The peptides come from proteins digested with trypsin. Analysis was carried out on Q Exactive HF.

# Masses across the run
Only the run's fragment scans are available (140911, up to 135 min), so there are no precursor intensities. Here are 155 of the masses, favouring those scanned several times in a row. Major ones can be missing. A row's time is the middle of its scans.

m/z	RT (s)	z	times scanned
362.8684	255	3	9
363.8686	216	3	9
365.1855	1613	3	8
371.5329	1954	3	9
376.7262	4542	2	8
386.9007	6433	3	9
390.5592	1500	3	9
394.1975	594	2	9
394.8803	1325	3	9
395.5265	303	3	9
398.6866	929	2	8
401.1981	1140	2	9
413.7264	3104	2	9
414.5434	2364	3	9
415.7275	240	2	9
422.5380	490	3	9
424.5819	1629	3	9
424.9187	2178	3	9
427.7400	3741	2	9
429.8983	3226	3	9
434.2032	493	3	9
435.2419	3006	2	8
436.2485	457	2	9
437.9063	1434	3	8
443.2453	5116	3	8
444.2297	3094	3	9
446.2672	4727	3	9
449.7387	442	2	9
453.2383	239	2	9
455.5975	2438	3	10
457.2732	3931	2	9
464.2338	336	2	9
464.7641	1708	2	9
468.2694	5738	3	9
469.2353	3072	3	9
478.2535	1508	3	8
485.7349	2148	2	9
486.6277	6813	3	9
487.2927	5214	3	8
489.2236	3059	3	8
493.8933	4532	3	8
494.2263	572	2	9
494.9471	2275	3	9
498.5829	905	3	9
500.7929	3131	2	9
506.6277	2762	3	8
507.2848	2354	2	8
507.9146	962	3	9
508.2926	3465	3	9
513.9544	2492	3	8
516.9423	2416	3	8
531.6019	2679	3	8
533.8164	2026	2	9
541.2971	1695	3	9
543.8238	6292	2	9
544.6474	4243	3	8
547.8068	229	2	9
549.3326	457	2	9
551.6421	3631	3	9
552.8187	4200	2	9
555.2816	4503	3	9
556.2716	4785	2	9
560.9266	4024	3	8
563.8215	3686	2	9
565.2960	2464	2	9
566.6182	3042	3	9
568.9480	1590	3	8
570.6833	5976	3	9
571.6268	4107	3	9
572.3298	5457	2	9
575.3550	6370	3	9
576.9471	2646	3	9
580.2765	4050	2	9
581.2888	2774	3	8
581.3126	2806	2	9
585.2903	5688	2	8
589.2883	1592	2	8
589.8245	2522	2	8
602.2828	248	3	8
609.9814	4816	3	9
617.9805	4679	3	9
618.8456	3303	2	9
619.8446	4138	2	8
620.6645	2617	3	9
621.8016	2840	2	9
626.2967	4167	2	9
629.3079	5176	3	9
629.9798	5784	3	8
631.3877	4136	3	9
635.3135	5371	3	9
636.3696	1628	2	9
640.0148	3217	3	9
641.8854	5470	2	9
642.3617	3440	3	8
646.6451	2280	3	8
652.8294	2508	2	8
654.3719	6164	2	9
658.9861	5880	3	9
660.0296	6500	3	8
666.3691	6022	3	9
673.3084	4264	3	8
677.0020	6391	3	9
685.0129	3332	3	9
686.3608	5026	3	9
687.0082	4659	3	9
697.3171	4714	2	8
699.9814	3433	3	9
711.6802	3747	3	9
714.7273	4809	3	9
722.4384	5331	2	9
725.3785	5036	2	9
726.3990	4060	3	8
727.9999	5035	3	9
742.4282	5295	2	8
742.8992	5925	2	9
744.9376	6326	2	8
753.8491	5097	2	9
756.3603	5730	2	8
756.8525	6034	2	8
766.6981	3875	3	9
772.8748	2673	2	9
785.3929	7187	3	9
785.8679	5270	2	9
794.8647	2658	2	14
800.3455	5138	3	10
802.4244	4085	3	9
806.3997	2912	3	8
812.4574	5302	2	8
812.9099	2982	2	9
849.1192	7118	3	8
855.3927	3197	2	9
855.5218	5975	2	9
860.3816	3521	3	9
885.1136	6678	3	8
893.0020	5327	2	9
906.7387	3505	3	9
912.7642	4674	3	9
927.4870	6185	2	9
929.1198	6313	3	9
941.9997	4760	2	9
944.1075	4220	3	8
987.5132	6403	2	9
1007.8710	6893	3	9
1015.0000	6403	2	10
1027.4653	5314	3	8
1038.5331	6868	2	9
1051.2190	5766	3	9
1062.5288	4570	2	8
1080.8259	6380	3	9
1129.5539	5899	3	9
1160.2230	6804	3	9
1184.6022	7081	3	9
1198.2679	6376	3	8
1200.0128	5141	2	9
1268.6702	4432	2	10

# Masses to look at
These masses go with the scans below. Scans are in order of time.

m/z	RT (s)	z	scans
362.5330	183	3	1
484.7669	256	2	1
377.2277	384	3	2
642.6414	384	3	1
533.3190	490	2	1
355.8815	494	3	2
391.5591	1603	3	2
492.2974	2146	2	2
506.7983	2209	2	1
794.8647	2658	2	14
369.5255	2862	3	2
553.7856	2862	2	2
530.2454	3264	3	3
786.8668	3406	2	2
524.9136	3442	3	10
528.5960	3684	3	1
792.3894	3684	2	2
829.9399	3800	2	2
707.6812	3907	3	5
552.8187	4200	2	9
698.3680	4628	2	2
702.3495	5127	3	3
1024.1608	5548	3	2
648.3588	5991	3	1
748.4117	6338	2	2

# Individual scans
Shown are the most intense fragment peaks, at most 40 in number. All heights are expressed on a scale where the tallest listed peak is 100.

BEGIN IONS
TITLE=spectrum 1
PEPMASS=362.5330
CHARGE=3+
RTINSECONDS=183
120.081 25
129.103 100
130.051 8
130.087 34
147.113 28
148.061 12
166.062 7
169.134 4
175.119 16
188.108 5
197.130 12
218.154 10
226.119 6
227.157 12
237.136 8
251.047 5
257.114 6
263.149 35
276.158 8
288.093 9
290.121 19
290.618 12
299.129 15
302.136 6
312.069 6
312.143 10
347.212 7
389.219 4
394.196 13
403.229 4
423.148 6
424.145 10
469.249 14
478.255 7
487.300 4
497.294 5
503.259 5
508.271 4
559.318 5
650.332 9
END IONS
Matches:
1) AKVHFNNGAK: 99%
Identified fragments:
m/z 147.113: y1
m/z 218.154: y2
m/z 389.219: y4
m/z 503.259: y5
m/z 650.332: y6
m/z 394.196: y7++
m/z 129.103: y1-H2O
m/z 130.087: y1-NH3
m/z 120.081: immonium F

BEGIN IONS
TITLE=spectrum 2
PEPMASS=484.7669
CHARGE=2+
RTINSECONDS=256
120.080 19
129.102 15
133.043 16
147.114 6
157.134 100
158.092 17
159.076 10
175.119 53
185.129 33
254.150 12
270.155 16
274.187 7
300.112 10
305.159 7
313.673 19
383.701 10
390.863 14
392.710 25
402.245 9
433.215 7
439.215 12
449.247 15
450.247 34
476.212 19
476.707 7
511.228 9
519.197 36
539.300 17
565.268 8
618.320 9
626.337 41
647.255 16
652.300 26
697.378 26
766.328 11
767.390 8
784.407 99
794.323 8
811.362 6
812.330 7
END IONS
Matches:
1) ALSASHQVR: 99%
Identified fragments:
m/z 175.119: y1
m/z 274.187: y2
m/z 402.245: y3
m/z 539.300: y4
m/z 270.155: y4++
m/z 626.337: y5
m/z 313.673: y5++
m/z 697.378: y6
m/z 784.407: y7
m/z 392.710: y7++
m/z 449.247: y8++
m/z 185.129: b2
m/z 158.092: y1-NH3
m/z 305.159: y5-NH3++
m/z 767.390: y7-NH3
m/z 383.701: y7-H2O++
m/z 254.150: b3-H2O
m/z 157.134: a2
m/z 159.076: int SA

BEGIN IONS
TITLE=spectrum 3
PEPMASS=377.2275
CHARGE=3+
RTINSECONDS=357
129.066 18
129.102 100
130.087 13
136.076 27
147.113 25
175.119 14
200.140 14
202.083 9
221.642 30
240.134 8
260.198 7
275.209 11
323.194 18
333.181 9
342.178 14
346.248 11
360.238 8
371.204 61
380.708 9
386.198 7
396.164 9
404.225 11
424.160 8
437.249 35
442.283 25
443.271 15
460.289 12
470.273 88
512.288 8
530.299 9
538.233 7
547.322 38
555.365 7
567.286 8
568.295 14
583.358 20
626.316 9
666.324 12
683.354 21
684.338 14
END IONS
Matches:
1) VRDVLSNAKK: 99%
Identified fragments:
m/z 147.113: y1
m/z 275.209: y2
m/z 346.248: y3
m/z 460.289: y4
m/z 547.322: y5
m/z 371.204: b3
m/z 470.273: b4
m/z 583.358: b5
m/z 129.102: y1-H2O
m/z 130.087: y1-NH3
m/z 530.299: y5-NH3
m/z 555.365: a5

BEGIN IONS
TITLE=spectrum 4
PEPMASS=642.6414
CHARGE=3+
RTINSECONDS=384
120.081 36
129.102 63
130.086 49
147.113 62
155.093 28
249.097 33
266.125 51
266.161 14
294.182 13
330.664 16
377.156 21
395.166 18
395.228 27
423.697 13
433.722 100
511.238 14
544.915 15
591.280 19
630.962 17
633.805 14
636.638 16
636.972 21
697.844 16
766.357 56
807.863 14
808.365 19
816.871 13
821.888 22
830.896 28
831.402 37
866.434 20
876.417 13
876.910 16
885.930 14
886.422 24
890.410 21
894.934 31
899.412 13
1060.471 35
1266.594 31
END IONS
Matches:
1) HQEHKGEIDAREDSFK: 98%
Identified fragments:
m/z 147.113: y1
m/z 294.182: y2
m/z 1266.594: y11
m/z 633.805: y11++
m/z 697.844: y12++
m/z 830.896: y14++
m/z 894.934: y15++
m/z 266.125: b2
m/z 395.166: b3
m/z 330.664: b5++
m/z 423.697: b7++
m/z 816.871: b14++
m/z 890.410: b15++
m/z 129.102: y1-H2O
m/z 130.086: y1-NH3
m/z 821.888: y14-H2O++
m/z 885.930: y15-H2O++
m/z 886.422: y15-NH3++
m/z 249.097: b2-NH3
m/z 377.156: b3-H2O
m/z 807.863: b14-H2O++
m/z 808.365: b14-NH3++
m/z 636.638: prec-H2O+++
m/z 636.972: prec-NH3+++
m/z 266.161: int HK
m/z 120.081: immonium F
m/z 831.402: y14++ 13C

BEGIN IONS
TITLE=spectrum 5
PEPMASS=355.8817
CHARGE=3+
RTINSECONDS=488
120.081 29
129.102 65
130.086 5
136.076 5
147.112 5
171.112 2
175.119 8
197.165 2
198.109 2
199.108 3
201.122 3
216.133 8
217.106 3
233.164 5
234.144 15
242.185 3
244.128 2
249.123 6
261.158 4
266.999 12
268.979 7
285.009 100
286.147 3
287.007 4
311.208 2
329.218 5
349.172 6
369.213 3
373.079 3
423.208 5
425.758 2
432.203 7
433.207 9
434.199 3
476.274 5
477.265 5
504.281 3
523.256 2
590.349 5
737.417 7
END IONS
Matches:
1) SKIFLKDSK: 99%
Identified fragments:
m/z 147.112: y1
m/z 234.144: y2
m/z 349.172: y3
m/z 477.265: y4
m/z 590.349: y5
m/z 737.417: y6
m/z 369.213: y6++
m/z 425.758: y7++
m/z 216.133: b2
m/z 329.218: b3
m/z 129.102: y1-H2O
m/z 130.086: y1-NH3
m/z 199.108: b2-NH3
m/z 311.208: b3-H2O
m/z 504.281: int FLKD
m/z 120.081: immonium F

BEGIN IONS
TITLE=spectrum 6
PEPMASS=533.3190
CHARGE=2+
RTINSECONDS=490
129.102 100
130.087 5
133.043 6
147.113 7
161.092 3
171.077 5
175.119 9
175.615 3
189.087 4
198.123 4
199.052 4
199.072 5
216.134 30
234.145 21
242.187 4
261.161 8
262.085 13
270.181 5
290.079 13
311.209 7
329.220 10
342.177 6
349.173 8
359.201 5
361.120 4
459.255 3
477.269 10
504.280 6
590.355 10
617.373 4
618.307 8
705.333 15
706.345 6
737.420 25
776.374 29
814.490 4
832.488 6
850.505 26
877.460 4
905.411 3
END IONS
The same neutral mass as scan 5, in a different charge state and at about the same time. Recurring here: that scan's b2, b3, y1, y2, y3, y4, y5 and y6.
Matches:
1) SKIFLKDSK: 99%
Identified fragments:
m/z 147.113: y1
m/z 234.145: y2
m/z 349.173: y3
m/z 477.269: y4
m/z 590.355: y5
m/z 737.420: y6
m/z 850.505: y7
m/z 216.134: b2
m/z 329.220: b3
m/z 832.488: b7
m/z 129.102: y1-H2O
m/z 130.087: y1-NH3
m/z 198.123: b2-H2O
m/z 311.209: b3-H2O
m/z 459.255: b4-NH3
m/z 814.490: b7-H2O
m/z 504.280: int FLKD

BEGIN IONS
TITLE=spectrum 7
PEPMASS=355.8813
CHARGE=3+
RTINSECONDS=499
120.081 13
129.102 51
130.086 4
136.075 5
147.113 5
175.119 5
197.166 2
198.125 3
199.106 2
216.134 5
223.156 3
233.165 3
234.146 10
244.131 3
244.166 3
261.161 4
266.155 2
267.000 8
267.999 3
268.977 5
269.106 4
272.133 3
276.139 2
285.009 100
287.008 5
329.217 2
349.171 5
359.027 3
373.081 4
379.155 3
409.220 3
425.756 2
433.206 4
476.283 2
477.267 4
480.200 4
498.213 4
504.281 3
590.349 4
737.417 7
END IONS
The same precursor as scan 5 and at about the same time. Recurring here: scan 5's b3, y1, y2, y3, y4, y5, y6 and y7++.
Matches:
1) SKIFLKDSK: 99%
Identified fragments:
m/z 147.113: y1
m/z 234.146: y2
m/z 349.171: y3
m/z 477.267: y4
m/z 590.349: y5
m/z 737.417: y6
m/z 425.756: y7++
m/z 216.134: b2
m/z 329.217: b3
m/z 476.283: b4
m/z 129.102: y1-H2O
m/z 130.086: y1-NH3
m/z 198.125: b2-H2O
m/z 199.106: b2-NH3
m/z 504.281: int FLKD
m/z 120.081: immonium F

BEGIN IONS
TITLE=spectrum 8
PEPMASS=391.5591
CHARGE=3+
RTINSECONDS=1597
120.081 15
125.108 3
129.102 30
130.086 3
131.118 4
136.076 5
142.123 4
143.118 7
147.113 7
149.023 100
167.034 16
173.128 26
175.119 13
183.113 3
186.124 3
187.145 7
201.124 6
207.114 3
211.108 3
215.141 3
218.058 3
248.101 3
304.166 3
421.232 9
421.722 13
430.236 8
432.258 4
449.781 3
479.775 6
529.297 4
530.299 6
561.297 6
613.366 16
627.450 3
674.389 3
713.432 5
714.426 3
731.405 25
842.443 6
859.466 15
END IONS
Matches:
1) ITVQGLEKER: 99%
Identified fragments:
m/z 175.119: y1
m/z 304.166: y2
m/z 432.258: y3
m/z 561.297: y4
m/z 674.389: y5
m/z 731.405: y6
m/z 859.466: y7
m/z 430.236: y7++
m/z 479.775: y8++
m/z 530.299: y9++
m/z 215.141: b2
m/z 842.443: y7-NH3
m/z 421.232: y7-H2O++
m/z 421.722: y7-NH3++
m/z 187.145: a2

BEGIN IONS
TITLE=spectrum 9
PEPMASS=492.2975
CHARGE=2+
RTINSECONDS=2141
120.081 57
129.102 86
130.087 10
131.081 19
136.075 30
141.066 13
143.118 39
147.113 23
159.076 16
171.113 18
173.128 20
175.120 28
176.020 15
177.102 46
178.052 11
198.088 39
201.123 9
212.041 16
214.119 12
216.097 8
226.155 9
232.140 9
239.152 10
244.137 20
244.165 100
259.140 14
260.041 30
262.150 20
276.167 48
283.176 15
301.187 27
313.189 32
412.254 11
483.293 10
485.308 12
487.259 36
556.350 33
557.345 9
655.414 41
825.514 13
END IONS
Matches:
1) GTGIVAAAVPK: 99%
Identified fragments:
m/z 147.113: y1
m/z 244.165: y2
m/z 485.308: y5
m/z 556.350: y6
m/z 655.414: y7
m/z 825.514: y9
m/z 159.076: b2
m/z 216.097: b3
m/z 129.102: y1-H2O
m/z 130.087: y1-NH3
m/z 226.155: y2-H2O
m/z 141.066: b2-H2O
m/z 198.088: b3-H2O
m/z 131.081: a2
m/z 483.293: prec-H2O++
m/z 214.119: int AAA
m/z 313.189: int VAAA

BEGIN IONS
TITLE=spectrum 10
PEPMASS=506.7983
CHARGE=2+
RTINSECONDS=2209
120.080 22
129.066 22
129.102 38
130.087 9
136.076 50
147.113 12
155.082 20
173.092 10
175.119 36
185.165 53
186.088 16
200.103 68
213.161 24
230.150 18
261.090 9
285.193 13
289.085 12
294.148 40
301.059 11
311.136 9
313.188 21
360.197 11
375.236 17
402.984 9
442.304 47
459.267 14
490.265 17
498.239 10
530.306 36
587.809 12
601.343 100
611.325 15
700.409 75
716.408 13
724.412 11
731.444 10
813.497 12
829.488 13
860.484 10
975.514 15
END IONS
Matches:
1) GAALVAAVANR: 99%
Identified fragments:
m/z 175.119: y1
m/z 360.197: y3
m/z 459.267: y4
m/z 530.306: y5
m/z 601.343: y6
m/z 700.409: y7
m/z 813.497: y8
m/z 129.066: b2
m/z 200.103: b3
m/z 313.188: b4
m/z 285.193: a4
m/z 185.165: int LV-CO
m/z 186.088: int AN
m/z 213.161: int LV

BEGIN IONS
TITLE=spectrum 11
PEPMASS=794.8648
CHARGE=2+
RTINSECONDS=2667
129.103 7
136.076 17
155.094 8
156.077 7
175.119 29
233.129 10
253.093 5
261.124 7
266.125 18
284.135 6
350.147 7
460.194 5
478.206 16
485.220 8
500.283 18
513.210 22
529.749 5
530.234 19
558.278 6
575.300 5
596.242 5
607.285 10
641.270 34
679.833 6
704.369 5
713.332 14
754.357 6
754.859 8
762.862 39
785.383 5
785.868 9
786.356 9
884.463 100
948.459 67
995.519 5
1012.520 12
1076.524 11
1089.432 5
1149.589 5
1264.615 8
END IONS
Matches:
1) YPDHQPM(+15.99)GFPLDR: 99%
Identified fragments:
m/z 175.119: y1
m/z 500.283: y4
m/z 704.369: y6
m/z 948.459: y8
m/z 1076.524: y9
m/z 607.285: y10++
m/z 713.332: y12++
m/z 261.124: b2
m/z 513.210: b4
m/z 641.270: b5
m/z 1089.432: b9
m/z 884.463: y8-CH4SO
m/z 1012.520: y9-CH4SO
m/z 529.749: y9-H2O++
m/z 1264.615: y11-CH4SO
m/z 233.129: a2
m/z 762.862: prec-CH4SO++
m/z 785.868: prec-H2O++
m/z 786.356: prec-NH3++
m/z 253.093: int DH
m/z 266.125: int HQ
m/z 350.147: int PDH
m/z 478.206: int PDHQ
m/z 136.076: immonium Y

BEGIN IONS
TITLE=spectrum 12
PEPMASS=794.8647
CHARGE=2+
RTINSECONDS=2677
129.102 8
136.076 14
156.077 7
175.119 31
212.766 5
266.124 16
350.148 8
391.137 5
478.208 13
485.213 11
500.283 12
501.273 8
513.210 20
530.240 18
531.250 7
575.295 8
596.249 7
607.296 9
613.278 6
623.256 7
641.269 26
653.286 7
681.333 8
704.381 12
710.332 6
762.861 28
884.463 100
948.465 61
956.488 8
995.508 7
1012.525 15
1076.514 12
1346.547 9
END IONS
The same precursor as scan 11 and at about the same time. Shared peaks include that scan's b4, b5, y1, y4, y6, y8, y9 and y10++.
Matches:
1) YPDHQPM(+15.99)GFPLDR: 99%
Identified fragments:
m/z 175.119: y1
m/z 500.283: y4
m/z 704.381: y6
m/z 948.465: y8
m/z 1076.514: y9
m/z 607.296: y10++
m/z 513.210: b4
m/z 641.269: b5
m/z 884.463: y8-CH4SO
m/z 1012.525: y9-CH4SO
m/z 575.295: y10-CH4SO++
m/z 623.256: b5-H2O
m/z 485.213: a4
m/z 613.278: a5
m/z 266.124: int HQ
m/z 350.148: int PDH
m/z 478.208: int PDHQ
m/z 136.076: immonium Y

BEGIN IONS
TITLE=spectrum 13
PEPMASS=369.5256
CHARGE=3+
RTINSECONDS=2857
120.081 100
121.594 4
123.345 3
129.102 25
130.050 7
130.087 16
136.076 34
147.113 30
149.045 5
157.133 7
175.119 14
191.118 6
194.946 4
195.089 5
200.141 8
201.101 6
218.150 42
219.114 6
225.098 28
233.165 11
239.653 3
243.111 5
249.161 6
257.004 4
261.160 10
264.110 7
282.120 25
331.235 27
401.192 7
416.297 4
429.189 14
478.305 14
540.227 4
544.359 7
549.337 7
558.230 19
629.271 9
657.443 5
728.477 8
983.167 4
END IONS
Matches:
1) SHGFEAFLAK: 99%
Identified fragments:
m/z 147.113: y1
m/z 218.150: y2
m/z 331.235: y3
m/z 478.305: y4
m/z 239.653: y4++
m/z 549.337: y5
m/z 225.098: b2
m/z 282.120: b3
m/z 429.189: b4
m/z 558.230: b5
m/z 629.271: b6
m/z 129.102: y1-H2O
m/z 130.087: y1-NH3
m/z 200.141: y2-H2O
m/z 264.110: b3-H2O
m/z 540.227: b5-H2O
m/z 401.192: a4
m/z 191.118: int AF-CO
m/z 195.089: int HG
m/z 219.114: int AF
m/z 233.165: int FL-CO
m/z 261.160: int FL
m/z 120.081: immonium F

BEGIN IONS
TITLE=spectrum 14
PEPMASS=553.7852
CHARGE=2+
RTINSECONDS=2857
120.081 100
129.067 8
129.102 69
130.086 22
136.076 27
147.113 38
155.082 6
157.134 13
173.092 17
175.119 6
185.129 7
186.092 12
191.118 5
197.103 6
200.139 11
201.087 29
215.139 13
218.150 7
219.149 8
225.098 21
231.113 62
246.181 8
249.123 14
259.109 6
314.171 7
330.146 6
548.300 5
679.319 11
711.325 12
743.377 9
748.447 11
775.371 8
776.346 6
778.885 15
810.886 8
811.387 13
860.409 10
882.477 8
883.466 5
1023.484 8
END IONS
Same neutral mass as scan 13, in a different charge state and at about the same time. Shared peaks include scan 13's b2, y1 and y2.
Matches:
1) SHGFEAFLAK: 90%
Identified fragments:
m/z 147.113: y1
m/z 218.150: y2
m/z 882.477: y8
m/z 225.098: b2
m/z 776.346: b7
m/z 129.102: y1-H2O
m/z 130.086: y1-NH3
m/z 200.139: y2-H2O
m/z 197.103: a2
m/z 120.081: immonium F

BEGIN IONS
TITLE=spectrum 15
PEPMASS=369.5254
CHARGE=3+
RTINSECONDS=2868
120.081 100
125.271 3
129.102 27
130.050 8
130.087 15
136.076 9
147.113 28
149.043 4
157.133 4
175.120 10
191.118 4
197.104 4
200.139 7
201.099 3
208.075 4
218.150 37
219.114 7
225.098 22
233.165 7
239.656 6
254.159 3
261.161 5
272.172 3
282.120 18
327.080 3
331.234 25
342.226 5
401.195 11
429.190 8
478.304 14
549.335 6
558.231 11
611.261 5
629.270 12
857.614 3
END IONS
The same precursor as scan 13 and at about the same time. Shared peaks include scan 13's b5, b6, y1, y2, y3, y4, y4++ and y5.
Matches:
1) SHGFEAFLAK: 99%
Identified fragments:
m/z 147.113: y1
m/z 218.150: y2
m/z 331.234: y3
m/z 478.304: y4
m/z 239.656: y4++
m/z 549.335: y5
m/z 225.098: b2
m/z 282.120: b3
m/z 429.190: b4
m/z 558.231: b5
m/z 629.270: b6
m/z 129.102: y1-H2O
m/z 130.087: y1-NH3
m/z 200.139: y2-H2O
m/z 611.261: b6-H2O
m/z 197.104: a2
m/z 401.195: a4
m/z 191.118: int AF-CO
m/z 219.114: int AF
m/z 233.165: int FL-CO
m/z 261.161: int FL
m/z 120.081: immonium F

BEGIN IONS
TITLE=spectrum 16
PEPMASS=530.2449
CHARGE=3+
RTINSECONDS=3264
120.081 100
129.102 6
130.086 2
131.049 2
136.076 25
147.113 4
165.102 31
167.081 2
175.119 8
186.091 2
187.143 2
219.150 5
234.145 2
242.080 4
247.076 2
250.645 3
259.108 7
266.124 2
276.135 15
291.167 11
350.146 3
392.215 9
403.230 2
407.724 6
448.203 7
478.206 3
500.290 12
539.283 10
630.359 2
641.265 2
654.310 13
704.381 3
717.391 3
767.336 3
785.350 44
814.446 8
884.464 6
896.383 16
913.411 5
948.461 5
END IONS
Same neutral mass as scan 12, at another charge, but 10 min later. Recurring here: scan 12's b5, y1 and y8.
Matches:
1) YPDHQPM(+15.99)GFPLDR: 90%
Identified fragments:
m/z 175.119: y1
m/z 403.230: y3
m/z 250.645: y4++
m/z 948.461: y8
m/z 641.265: b5
m/z 884.464: y8-CH4SO
m/z 266.124: int HQ
m/z 350.146: int PDH
m/z 478.206: int PDHQ
m/z 120.081: immonium F
m/z 136.076: immonium Y

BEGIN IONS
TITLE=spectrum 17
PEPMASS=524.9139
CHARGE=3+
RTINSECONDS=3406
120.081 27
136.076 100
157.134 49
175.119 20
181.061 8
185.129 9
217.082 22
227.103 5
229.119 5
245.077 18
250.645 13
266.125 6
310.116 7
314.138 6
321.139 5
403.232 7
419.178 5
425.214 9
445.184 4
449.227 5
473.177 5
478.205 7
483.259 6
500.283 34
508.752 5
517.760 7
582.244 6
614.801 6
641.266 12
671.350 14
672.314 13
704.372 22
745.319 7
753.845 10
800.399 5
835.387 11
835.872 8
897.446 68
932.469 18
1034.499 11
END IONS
Compared with scan 16, the neutral mass is about 15.99 Da lighter. Recurring here: scan 16's b5, y1, y3 and y4++. Shifted by that mass: that scan's y8 to 932.469.
Matches:
1) YPDHQPMGFPLDR: 90%
Identified fragments:
m/z 175.119: y1
m/z 403.232: y3
m/z 500.283: y4
m/z 250.645: y4++
m/z 704.372: y6
m/z 932.469: y8
m/z 641.266: b5
m/z 321.139: b5++
m/z 483.259: y4-NH3
m/z 229.119: int LD
m/z 266.125: int HQ
m/z 478.205: int PDHQ
m/z 120.081: immonium F
m/z 136.076: immonium Y

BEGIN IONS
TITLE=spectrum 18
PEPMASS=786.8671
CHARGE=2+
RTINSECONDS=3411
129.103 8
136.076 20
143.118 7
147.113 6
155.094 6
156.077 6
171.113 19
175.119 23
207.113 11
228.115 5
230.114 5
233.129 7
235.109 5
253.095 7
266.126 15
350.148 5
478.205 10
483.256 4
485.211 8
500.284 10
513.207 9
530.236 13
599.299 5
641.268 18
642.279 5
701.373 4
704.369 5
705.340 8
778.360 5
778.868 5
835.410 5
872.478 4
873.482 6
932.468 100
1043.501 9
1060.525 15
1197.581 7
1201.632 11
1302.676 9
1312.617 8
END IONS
The same neutral mass as scan 17, at another charge and at about the same time. The peaks in common include that scan's b5, y1, y4, y6 and y8.
Matches:
1) YPDHQPMGFPLDR: 99%
Identified fragments:
m/z 175.119: y1
m/z 500.284: y4
m/z 704.369: y6
m/z 835.410: y7
m/z 932.468: y8
m/z 1060.525: y9
m/z 1197.581: y10
m/z 599.299: y10++
m/z 1312.617: y11
m/z 705.340: y12++
m/z 513.207: b4
m/z 641.268: b5
m/z 483.256: y4-NH3
m/z 1043.501: y9-NH3
m/z 233.129: a2
m/z 778.360: prec-NH3++
m/z 253.095: int DH
m/z 266.126: int HQ
m/z 350.148: int PDH
m/z 478.205: int PDHQ
m/z 136.076: immonium Y
m/z 778.868: prec-NH3++ 13C

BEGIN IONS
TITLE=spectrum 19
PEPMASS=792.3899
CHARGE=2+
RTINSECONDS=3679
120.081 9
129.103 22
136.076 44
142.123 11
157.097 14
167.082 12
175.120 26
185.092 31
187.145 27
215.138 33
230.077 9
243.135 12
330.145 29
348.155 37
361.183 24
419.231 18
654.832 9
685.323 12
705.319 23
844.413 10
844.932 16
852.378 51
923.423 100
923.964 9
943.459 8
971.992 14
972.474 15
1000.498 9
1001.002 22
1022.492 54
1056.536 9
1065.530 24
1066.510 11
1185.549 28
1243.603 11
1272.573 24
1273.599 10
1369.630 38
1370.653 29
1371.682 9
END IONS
Matches:
1) ITPSYVAFTQDGER: 99%
Identified fragments:
m/z 175.120: y1
m/z 361.183: y3
m/z 705.319: y6
m/z 852.378: y7
m/z 923.423: y8
m/z 1022.492: y9
m/z 1185.549: y10
m/z 1272.573: y11
m/z 1369.630: y12
m/z 685.323: y12++
m/z 215.138: b2
m/z 187.145: a2
m/z 157.097: int PS-CO
m/z 167.082: int PS-H2O
m/z 185.092: int PS
m/z 330.145: int PSY-H2O
m/z 348.155: int PSY
m/z 419.231: int VAFT
m/z 120.081: immonium F
m/z 136.076: immonium Y

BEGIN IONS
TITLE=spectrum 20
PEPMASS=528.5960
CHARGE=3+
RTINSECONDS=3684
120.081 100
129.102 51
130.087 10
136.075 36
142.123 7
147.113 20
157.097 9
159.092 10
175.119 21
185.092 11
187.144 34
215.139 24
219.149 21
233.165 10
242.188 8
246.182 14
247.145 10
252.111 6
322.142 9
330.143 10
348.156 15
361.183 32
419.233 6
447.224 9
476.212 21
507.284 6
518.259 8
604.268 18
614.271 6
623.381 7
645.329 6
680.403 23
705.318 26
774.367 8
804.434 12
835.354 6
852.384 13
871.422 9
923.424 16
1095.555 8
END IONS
Same neutral mass as scan 19, at another charge and at about the same time. The peaks in common include that scan's b2, y1, y3, y6, y7 and y8.
Matches:
1) ITPSYVAFTQDGER: 99%
Identified fragments:
m/z 175.119: y1
m/z 361.183: y3
m/z 476.212: y4
m/z 604.268: y5
m/z 705.318: y6
m/z 852.384: y7
m/z 923.424: y8
m/z 215.139: b2
m/z 835.354: y7-NH3
m/z 187.144: a2
m/z 157.097: int PS-CO
m/z 185.092: int PS
m/z 330.143: int PSY-H2O
m/z 348.156: int PSY
m/z 447.224: int PSYV
m/z 518.259: int PSYVA
m/z 120.081: immonium F
m/z 136.075: immonium Y

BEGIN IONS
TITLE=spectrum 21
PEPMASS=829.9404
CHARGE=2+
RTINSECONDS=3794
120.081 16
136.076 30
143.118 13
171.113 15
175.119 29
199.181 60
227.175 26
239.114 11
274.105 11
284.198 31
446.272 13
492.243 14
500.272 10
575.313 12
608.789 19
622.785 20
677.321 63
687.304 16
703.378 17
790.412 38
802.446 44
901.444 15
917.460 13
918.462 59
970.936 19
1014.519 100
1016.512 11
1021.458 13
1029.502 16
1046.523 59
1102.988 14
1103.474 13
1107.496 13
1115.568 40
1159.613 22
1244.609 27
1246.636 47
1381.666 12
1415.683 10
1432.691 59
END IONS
Matches:
1) EVALSDPRLVSETSR: 50%
Identified fragments:
m/z 175.119: y1
m/z 492.243: y4
m/z 1159.613: y10
m/z 1246.636: y11
m/z 500.272: b5
m/z 575.313: b11-H2O++

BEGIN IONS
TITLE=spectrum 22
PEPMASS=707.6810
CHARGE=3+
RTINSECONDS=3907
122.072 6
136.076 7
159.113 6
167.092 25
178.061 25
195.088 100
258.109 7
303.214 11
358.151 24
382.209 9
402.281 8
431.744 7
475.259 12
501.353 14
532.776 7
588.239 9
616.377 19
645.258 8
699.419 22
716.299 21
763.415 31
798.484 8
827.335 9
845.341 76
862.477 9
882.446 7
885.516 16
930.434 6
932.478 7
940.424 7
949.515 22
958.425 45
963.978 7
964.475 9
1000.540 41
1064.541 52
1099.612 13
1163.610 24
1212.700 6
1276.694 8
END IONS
Matches:
1) GHYTEGAELVDSVM(+15.99)DVVRK: 99%
Identified fragments:
m/z 303.214: y2
m/z 402.281: y3
m/z 501.353: y4
m/z 616.377: y5
m/z 763.415: y6
m/z 382.209: y6++
m/z 862.477: y7
m/z 431.744: y7++
m/z 949.515: y8
m/z 475.259: y8++
m/z 1064.541: y9
m/z 532.776: y9++
m/z 1163.610: y10
m/z 1276.694: y11
m/z 882.446: y16++
m/z 963.978: y17++
m/z 195.088: b2
m/z 358.151: b3
m/z 588.239: b5
m/z 645.258: b6
m/z 716.299: b7
m/z 845.341: b8
m/z 958.425: b9
m/z 699.419: y6-CH4SO
m/z 798.484: y7-CH4SO
m/z 885.516: y8-CH4SO
m/z 932.478: y8-NH3
m/z 1000.540: y9-CH4SO
m/z 1099.612: y10-CH4SO
m/z 1212.700: y11-CH4SO
m/z 827.335: b8-H2O
m/z 940.424: b9-H2O
m/z 167.092: a2
m/z 930.434: a9
m/z 258.109: int EGA
m/z 136.076: immonium Y
m/z 964.475: y17++ 13C

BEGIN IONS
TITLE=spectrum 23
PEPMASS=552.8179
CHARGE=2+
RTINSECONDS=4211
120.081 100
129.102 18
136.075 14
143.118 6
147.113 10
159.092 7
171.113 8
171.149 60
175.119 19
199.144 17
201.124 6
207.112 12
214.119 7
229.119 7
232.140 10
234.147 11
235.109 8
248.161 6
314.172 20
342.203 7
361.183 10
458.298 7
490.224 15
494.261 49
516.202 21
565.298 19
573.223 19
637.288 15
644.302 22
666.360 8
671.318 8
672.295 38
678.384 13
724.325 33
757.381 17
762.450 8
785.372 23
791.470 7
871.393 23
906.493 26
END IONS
Matches:
1) VVDLLAPYSK: 99%
Identified fragments:
m/z 147.113: y1
m/z 234.147: y2
m/z 494.261: y4
m/z 565.298: y5
m/z 678.384: y6
m/z 791.470: y7
m/z 906.493: y8
m/z 199.144: b2
m/z 314.172: b3
m/z 129.102: y1-H2O
m/z 171.149: a2
m/z 342.203: int DLL
m/z 136.075: immonium Y

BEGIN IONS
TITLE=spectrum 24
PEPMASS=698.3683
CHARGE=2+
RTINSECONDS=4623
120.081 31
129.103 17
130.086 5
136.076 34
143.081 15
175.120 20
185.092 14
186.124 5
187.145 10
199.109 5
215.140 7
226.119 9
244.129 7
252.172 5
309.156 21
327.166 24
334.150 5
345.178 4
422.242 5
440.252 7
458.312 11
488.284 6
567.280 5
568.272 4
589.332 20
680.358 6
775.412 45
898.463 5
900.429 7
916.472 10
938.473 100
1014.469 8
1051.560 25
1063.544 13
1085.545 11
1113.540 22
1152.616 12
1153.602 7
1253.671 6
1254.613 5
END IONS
Matches: no peptide assigned

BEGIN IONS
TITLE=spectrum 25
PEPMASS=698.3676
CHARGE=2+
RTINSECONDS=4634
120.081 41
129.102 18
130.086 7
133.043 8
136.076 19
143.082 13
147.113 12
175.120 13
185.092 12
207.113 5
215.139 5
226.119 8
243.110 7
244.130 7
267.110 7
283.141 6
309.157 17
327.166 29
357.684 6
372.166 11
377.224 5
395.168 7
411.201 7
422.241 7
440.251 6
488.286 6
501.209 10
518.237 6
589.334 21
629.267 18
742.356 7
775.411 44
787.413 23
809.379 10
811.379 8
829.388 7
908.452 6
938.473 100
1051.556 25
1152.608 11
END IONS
Matches: not identified

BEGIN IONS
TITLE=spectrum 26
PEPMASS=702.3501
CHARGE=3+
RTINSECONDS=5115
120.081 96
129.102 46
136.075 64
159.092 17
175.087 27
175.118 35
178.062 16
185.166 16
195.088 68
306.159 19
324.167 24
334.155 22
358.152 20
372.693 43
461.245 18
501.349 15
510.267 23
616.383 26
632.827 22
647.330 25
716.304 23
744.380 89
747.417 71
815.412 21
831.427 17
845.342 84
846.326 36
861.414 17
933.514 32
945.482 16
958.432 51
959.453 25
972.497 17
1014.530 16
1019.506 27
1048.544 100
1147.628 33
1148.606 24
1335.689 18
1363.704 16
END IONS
Against scan 22, this peptide measures about 15.99 Da lighter. Recurring here: that scan's b2, b3, b7, b8, b9, y4 and y5. Shifted by that mass: that scan's y6 to 747.417, y8 to 933.514, y9 to 1048.544, y10 to 1147.628.
Matches:
1) GHYTEGAELVDSVMDVVRK: 99%
Identified fragments:
m/z 501.349: y4
m/z 616.383: y5
m/z 747.417: y6
m/z 933.514: y8
m/z 1048.544: y9
m/z 1147.628: y10
m/z 195.088: b2
m/z 358.152: b3
m/z 716.304: b7
m/z 845.342: b8
m/z 958.432: b9
m/z 129.102: y1-H2O
m/z 815.412: y15-NH3++
m/z 136.075: immonium Y

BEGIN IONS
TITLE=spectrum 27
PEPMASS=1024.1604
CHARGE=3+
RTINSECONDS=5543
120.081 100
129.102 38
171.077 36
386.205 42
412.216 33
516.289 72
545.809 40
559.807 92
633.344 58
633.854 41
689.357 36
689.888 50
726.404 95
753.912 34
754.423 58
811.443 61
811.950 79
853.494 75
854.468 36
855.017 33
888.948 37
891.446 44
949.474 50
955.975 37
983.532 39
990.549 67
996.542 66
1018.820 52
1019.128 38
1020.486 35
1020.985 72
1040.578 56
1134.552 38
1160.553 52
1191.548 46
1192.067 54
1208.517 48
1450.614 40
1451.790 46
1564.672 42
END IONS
Matches:
1) LRDQLQVHQFLQDC(+57.02)EELNDWVQEK: 90%
Identified fragments:
m/z 689.357: y5
m/z 1160.553: y9
m/z 1564.672: y12
m/z 754.423: b6
m/z 853.494: b7
m/z 990.549: b8
m/z 559.807: b9++
m/z 633.344: b10++
m/z 689.888: b11++
m/z 753.912: b12++
m/z 891.446: b14++
m/z 955.975: b15++
m/z 1020.486: b16++
m/z 1191.548: b19++
m/z 129.102: y1-H2O
m/z 386.205: y3-H2O
m/z 120.081: immonium F
m/z 1020.985: b16++ 13C

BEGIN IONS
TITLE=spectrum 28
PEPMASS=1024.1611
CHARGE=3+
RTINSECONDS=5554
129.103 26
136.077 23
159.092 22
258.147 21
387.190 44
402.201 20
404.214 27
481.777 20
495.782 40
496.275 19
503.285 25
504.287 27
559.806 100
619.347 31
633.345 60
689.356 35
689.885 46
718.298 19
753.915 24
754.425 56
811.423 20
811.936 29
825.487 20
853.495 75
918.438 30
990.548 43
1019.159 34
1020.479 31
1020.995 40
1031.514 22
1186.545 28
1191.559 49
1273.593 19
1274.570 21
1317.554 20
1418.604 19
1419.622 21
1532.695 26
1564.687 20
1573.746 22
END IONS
The same precursor as scan 27 and at about the same time. Recurring here: scan 27's b9++, b10++, b11++, b12++, b16++, b19++, y5 and y12.
Matches:
1) LRDQLQVHQFLQDC(+57.02)EELNDWVQEK: 99%
Identified fragments:
m/z 404.214: y3
m/z 503.285: y4
m/z 689.356: y5
m/z 918.438: y7
m/z 1031.514: y8
m/z 1564.687: y12
m/z 754.425: b6
m/z 853.495: b7
m/z 990.548: b8
m/z 495.782: b8++
m/z 559.806: b9++
m/z 633.345: b10++
m/z 689.885: b11++
m/z 753.915: b12++
m/z 811.423: b13++
m/z 1020.479: b16++
m/z 1191.559: b19++
m/z 129.103: y1-H2O
m/z 258.147: y2-H2O
m/z 387.190: y3-NH3
m/z 159.092: immonium W

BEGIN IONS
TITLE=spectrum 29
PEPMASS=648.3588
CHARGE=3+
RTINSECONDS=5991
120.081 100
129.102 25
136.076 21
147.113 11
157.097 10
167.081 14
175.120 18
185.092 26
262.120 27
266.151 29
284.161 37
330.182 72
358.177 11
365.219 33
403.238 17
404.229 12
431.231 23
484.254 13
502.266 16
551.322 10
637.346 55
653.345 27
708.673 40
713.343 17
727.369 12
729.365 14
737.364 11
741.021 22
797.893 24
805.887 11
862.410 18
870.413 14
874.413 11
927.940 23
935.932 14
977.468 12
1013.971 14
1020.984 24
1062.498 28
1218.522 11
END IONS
Matches: not identified

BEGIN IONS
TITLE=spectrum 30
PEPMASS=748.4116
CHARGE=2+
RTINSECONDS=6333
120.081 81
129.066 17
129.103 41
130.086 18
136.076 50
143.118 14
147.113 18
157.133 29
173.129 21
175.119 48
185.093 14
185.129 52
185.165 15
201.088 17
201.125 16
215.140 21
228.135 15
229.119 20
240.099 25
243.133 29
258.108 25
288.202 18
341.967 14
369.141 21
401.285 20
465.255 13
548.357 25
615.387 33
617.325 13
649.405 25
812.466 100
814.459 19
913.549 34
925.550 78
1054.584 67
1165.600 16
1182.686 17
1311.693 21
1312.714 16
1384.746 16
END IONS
Matches:
1) LAEQEIYTFLIR: 99%
Identified fragments:
m/z 175.119: y1
m/z 288.202: y2
m/z 401.285: y3
m/z 548.357: y4
m/z 649.405: y5
m/z 812.466: y6
m/z 925.550: y7
m/z 1054.584: y8
m/z 1311.693: y10
m/z 185.129: b2
m/z 157.133: a2
m/z 201.088: int AE
m/z 215.140: int EI-CO
m/z 240.099: int EQ-H2O
m/z 243.133: int EI
m/z 258.108: int EQ
m/z 120.081: immonium F
m/z 136.076: immonium Y

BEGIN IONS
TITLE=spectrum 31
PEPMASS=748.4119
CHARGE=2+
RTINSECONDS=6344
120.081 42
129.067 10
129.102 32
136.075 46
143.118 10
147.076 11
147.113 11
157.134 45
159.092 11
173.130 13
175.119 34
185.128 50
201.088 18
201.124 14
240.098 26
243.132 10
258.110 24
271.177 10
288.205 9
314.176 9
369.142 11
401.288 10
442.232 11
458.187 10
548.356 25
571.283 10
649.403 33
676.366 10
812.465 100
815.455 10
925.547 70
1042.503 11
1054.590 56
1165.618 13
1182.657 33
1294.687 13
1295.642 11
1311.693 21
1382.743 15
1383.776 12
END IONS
The same precursor as scan 30 and at about the same time. Recurring here: that scan's y2, y3, y4, y5, y6, y7, y8 and y10.
Matches:
1) LAEQEIYTFLIR: 99%
Identified fragments:
m/z 175.119: y1
m/z 288.205: y2
m/z 401.288: y3
m/z 548.356: y4
m/z 649.403: y5
m/z 812.465: y6
m/z 925.547: y7
m/z 1054.590: y8
m/z 1182.657: y9
m/z 1311.693: y10
m/z 1382.743: y11
m/z 185.128: b2
m/z 314.176: b3
m/z 442.232: b4
m/z 571.283: b5
m/z 271.177: y2-NH3
m/z 1165.618: y9-NH3
m/z 1294.687: y10-NH3
m/z 157.134: a2
m/z 201.088: int AE
m/z 240.098: int EQ-H2O
m/z 243.132: int EI
m/z 258.110: int EQ
m/z 458.187: int AEQE
m/z 120.081: immonium F
m/z 136.075: immonium Y

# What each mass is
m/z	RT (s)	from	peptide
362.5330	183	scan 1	AKVHFNNGAK
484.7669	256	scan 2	ALSASHQVR
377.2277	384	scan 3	VRDVLSNAKK
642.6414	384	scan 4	HQEHKGEIDAREDSFK
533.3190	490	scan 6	SKIFLKDSK
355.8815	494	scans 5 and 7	SKIFLKDSK
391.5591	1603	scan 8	ITVQGLEKER
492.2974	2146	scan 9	GTGIVAAAVPK
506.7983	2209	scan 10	GAALVAAVANR
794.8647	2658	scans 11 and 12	YPDHQPM(+15.99)GFPLDR
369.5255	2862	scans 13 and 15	SHGFEAFLAK
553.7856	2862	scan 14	SHGFEAFLAK
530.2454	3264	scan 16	YPDHQPM(+15.99)GFPLDR
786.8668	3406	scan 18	YPDHQPMGFPLDR
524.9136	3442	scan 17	YPDHQPMGFPLDR
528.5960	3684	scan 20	ITPSYVAFTQDGER
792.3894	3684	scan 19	ITPSYVAFTQDGER
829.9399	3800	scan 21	EVALSDPRLVSETSR (uncertain)
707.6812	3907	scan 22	GHYTEGAELVDSVM(+15.99)DVVRK
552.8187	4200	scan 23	VVDLLAPYSK
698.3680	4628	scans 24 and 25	no label
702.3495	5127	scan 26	GHYTEGAELVDSVMDVVRK
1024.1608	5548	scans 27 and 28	LRDQLQVHQFLQDC(+57.02)EELNDWVQEK
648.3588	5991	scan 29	no label
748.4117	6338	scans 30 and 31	LAEQEIYTFLIR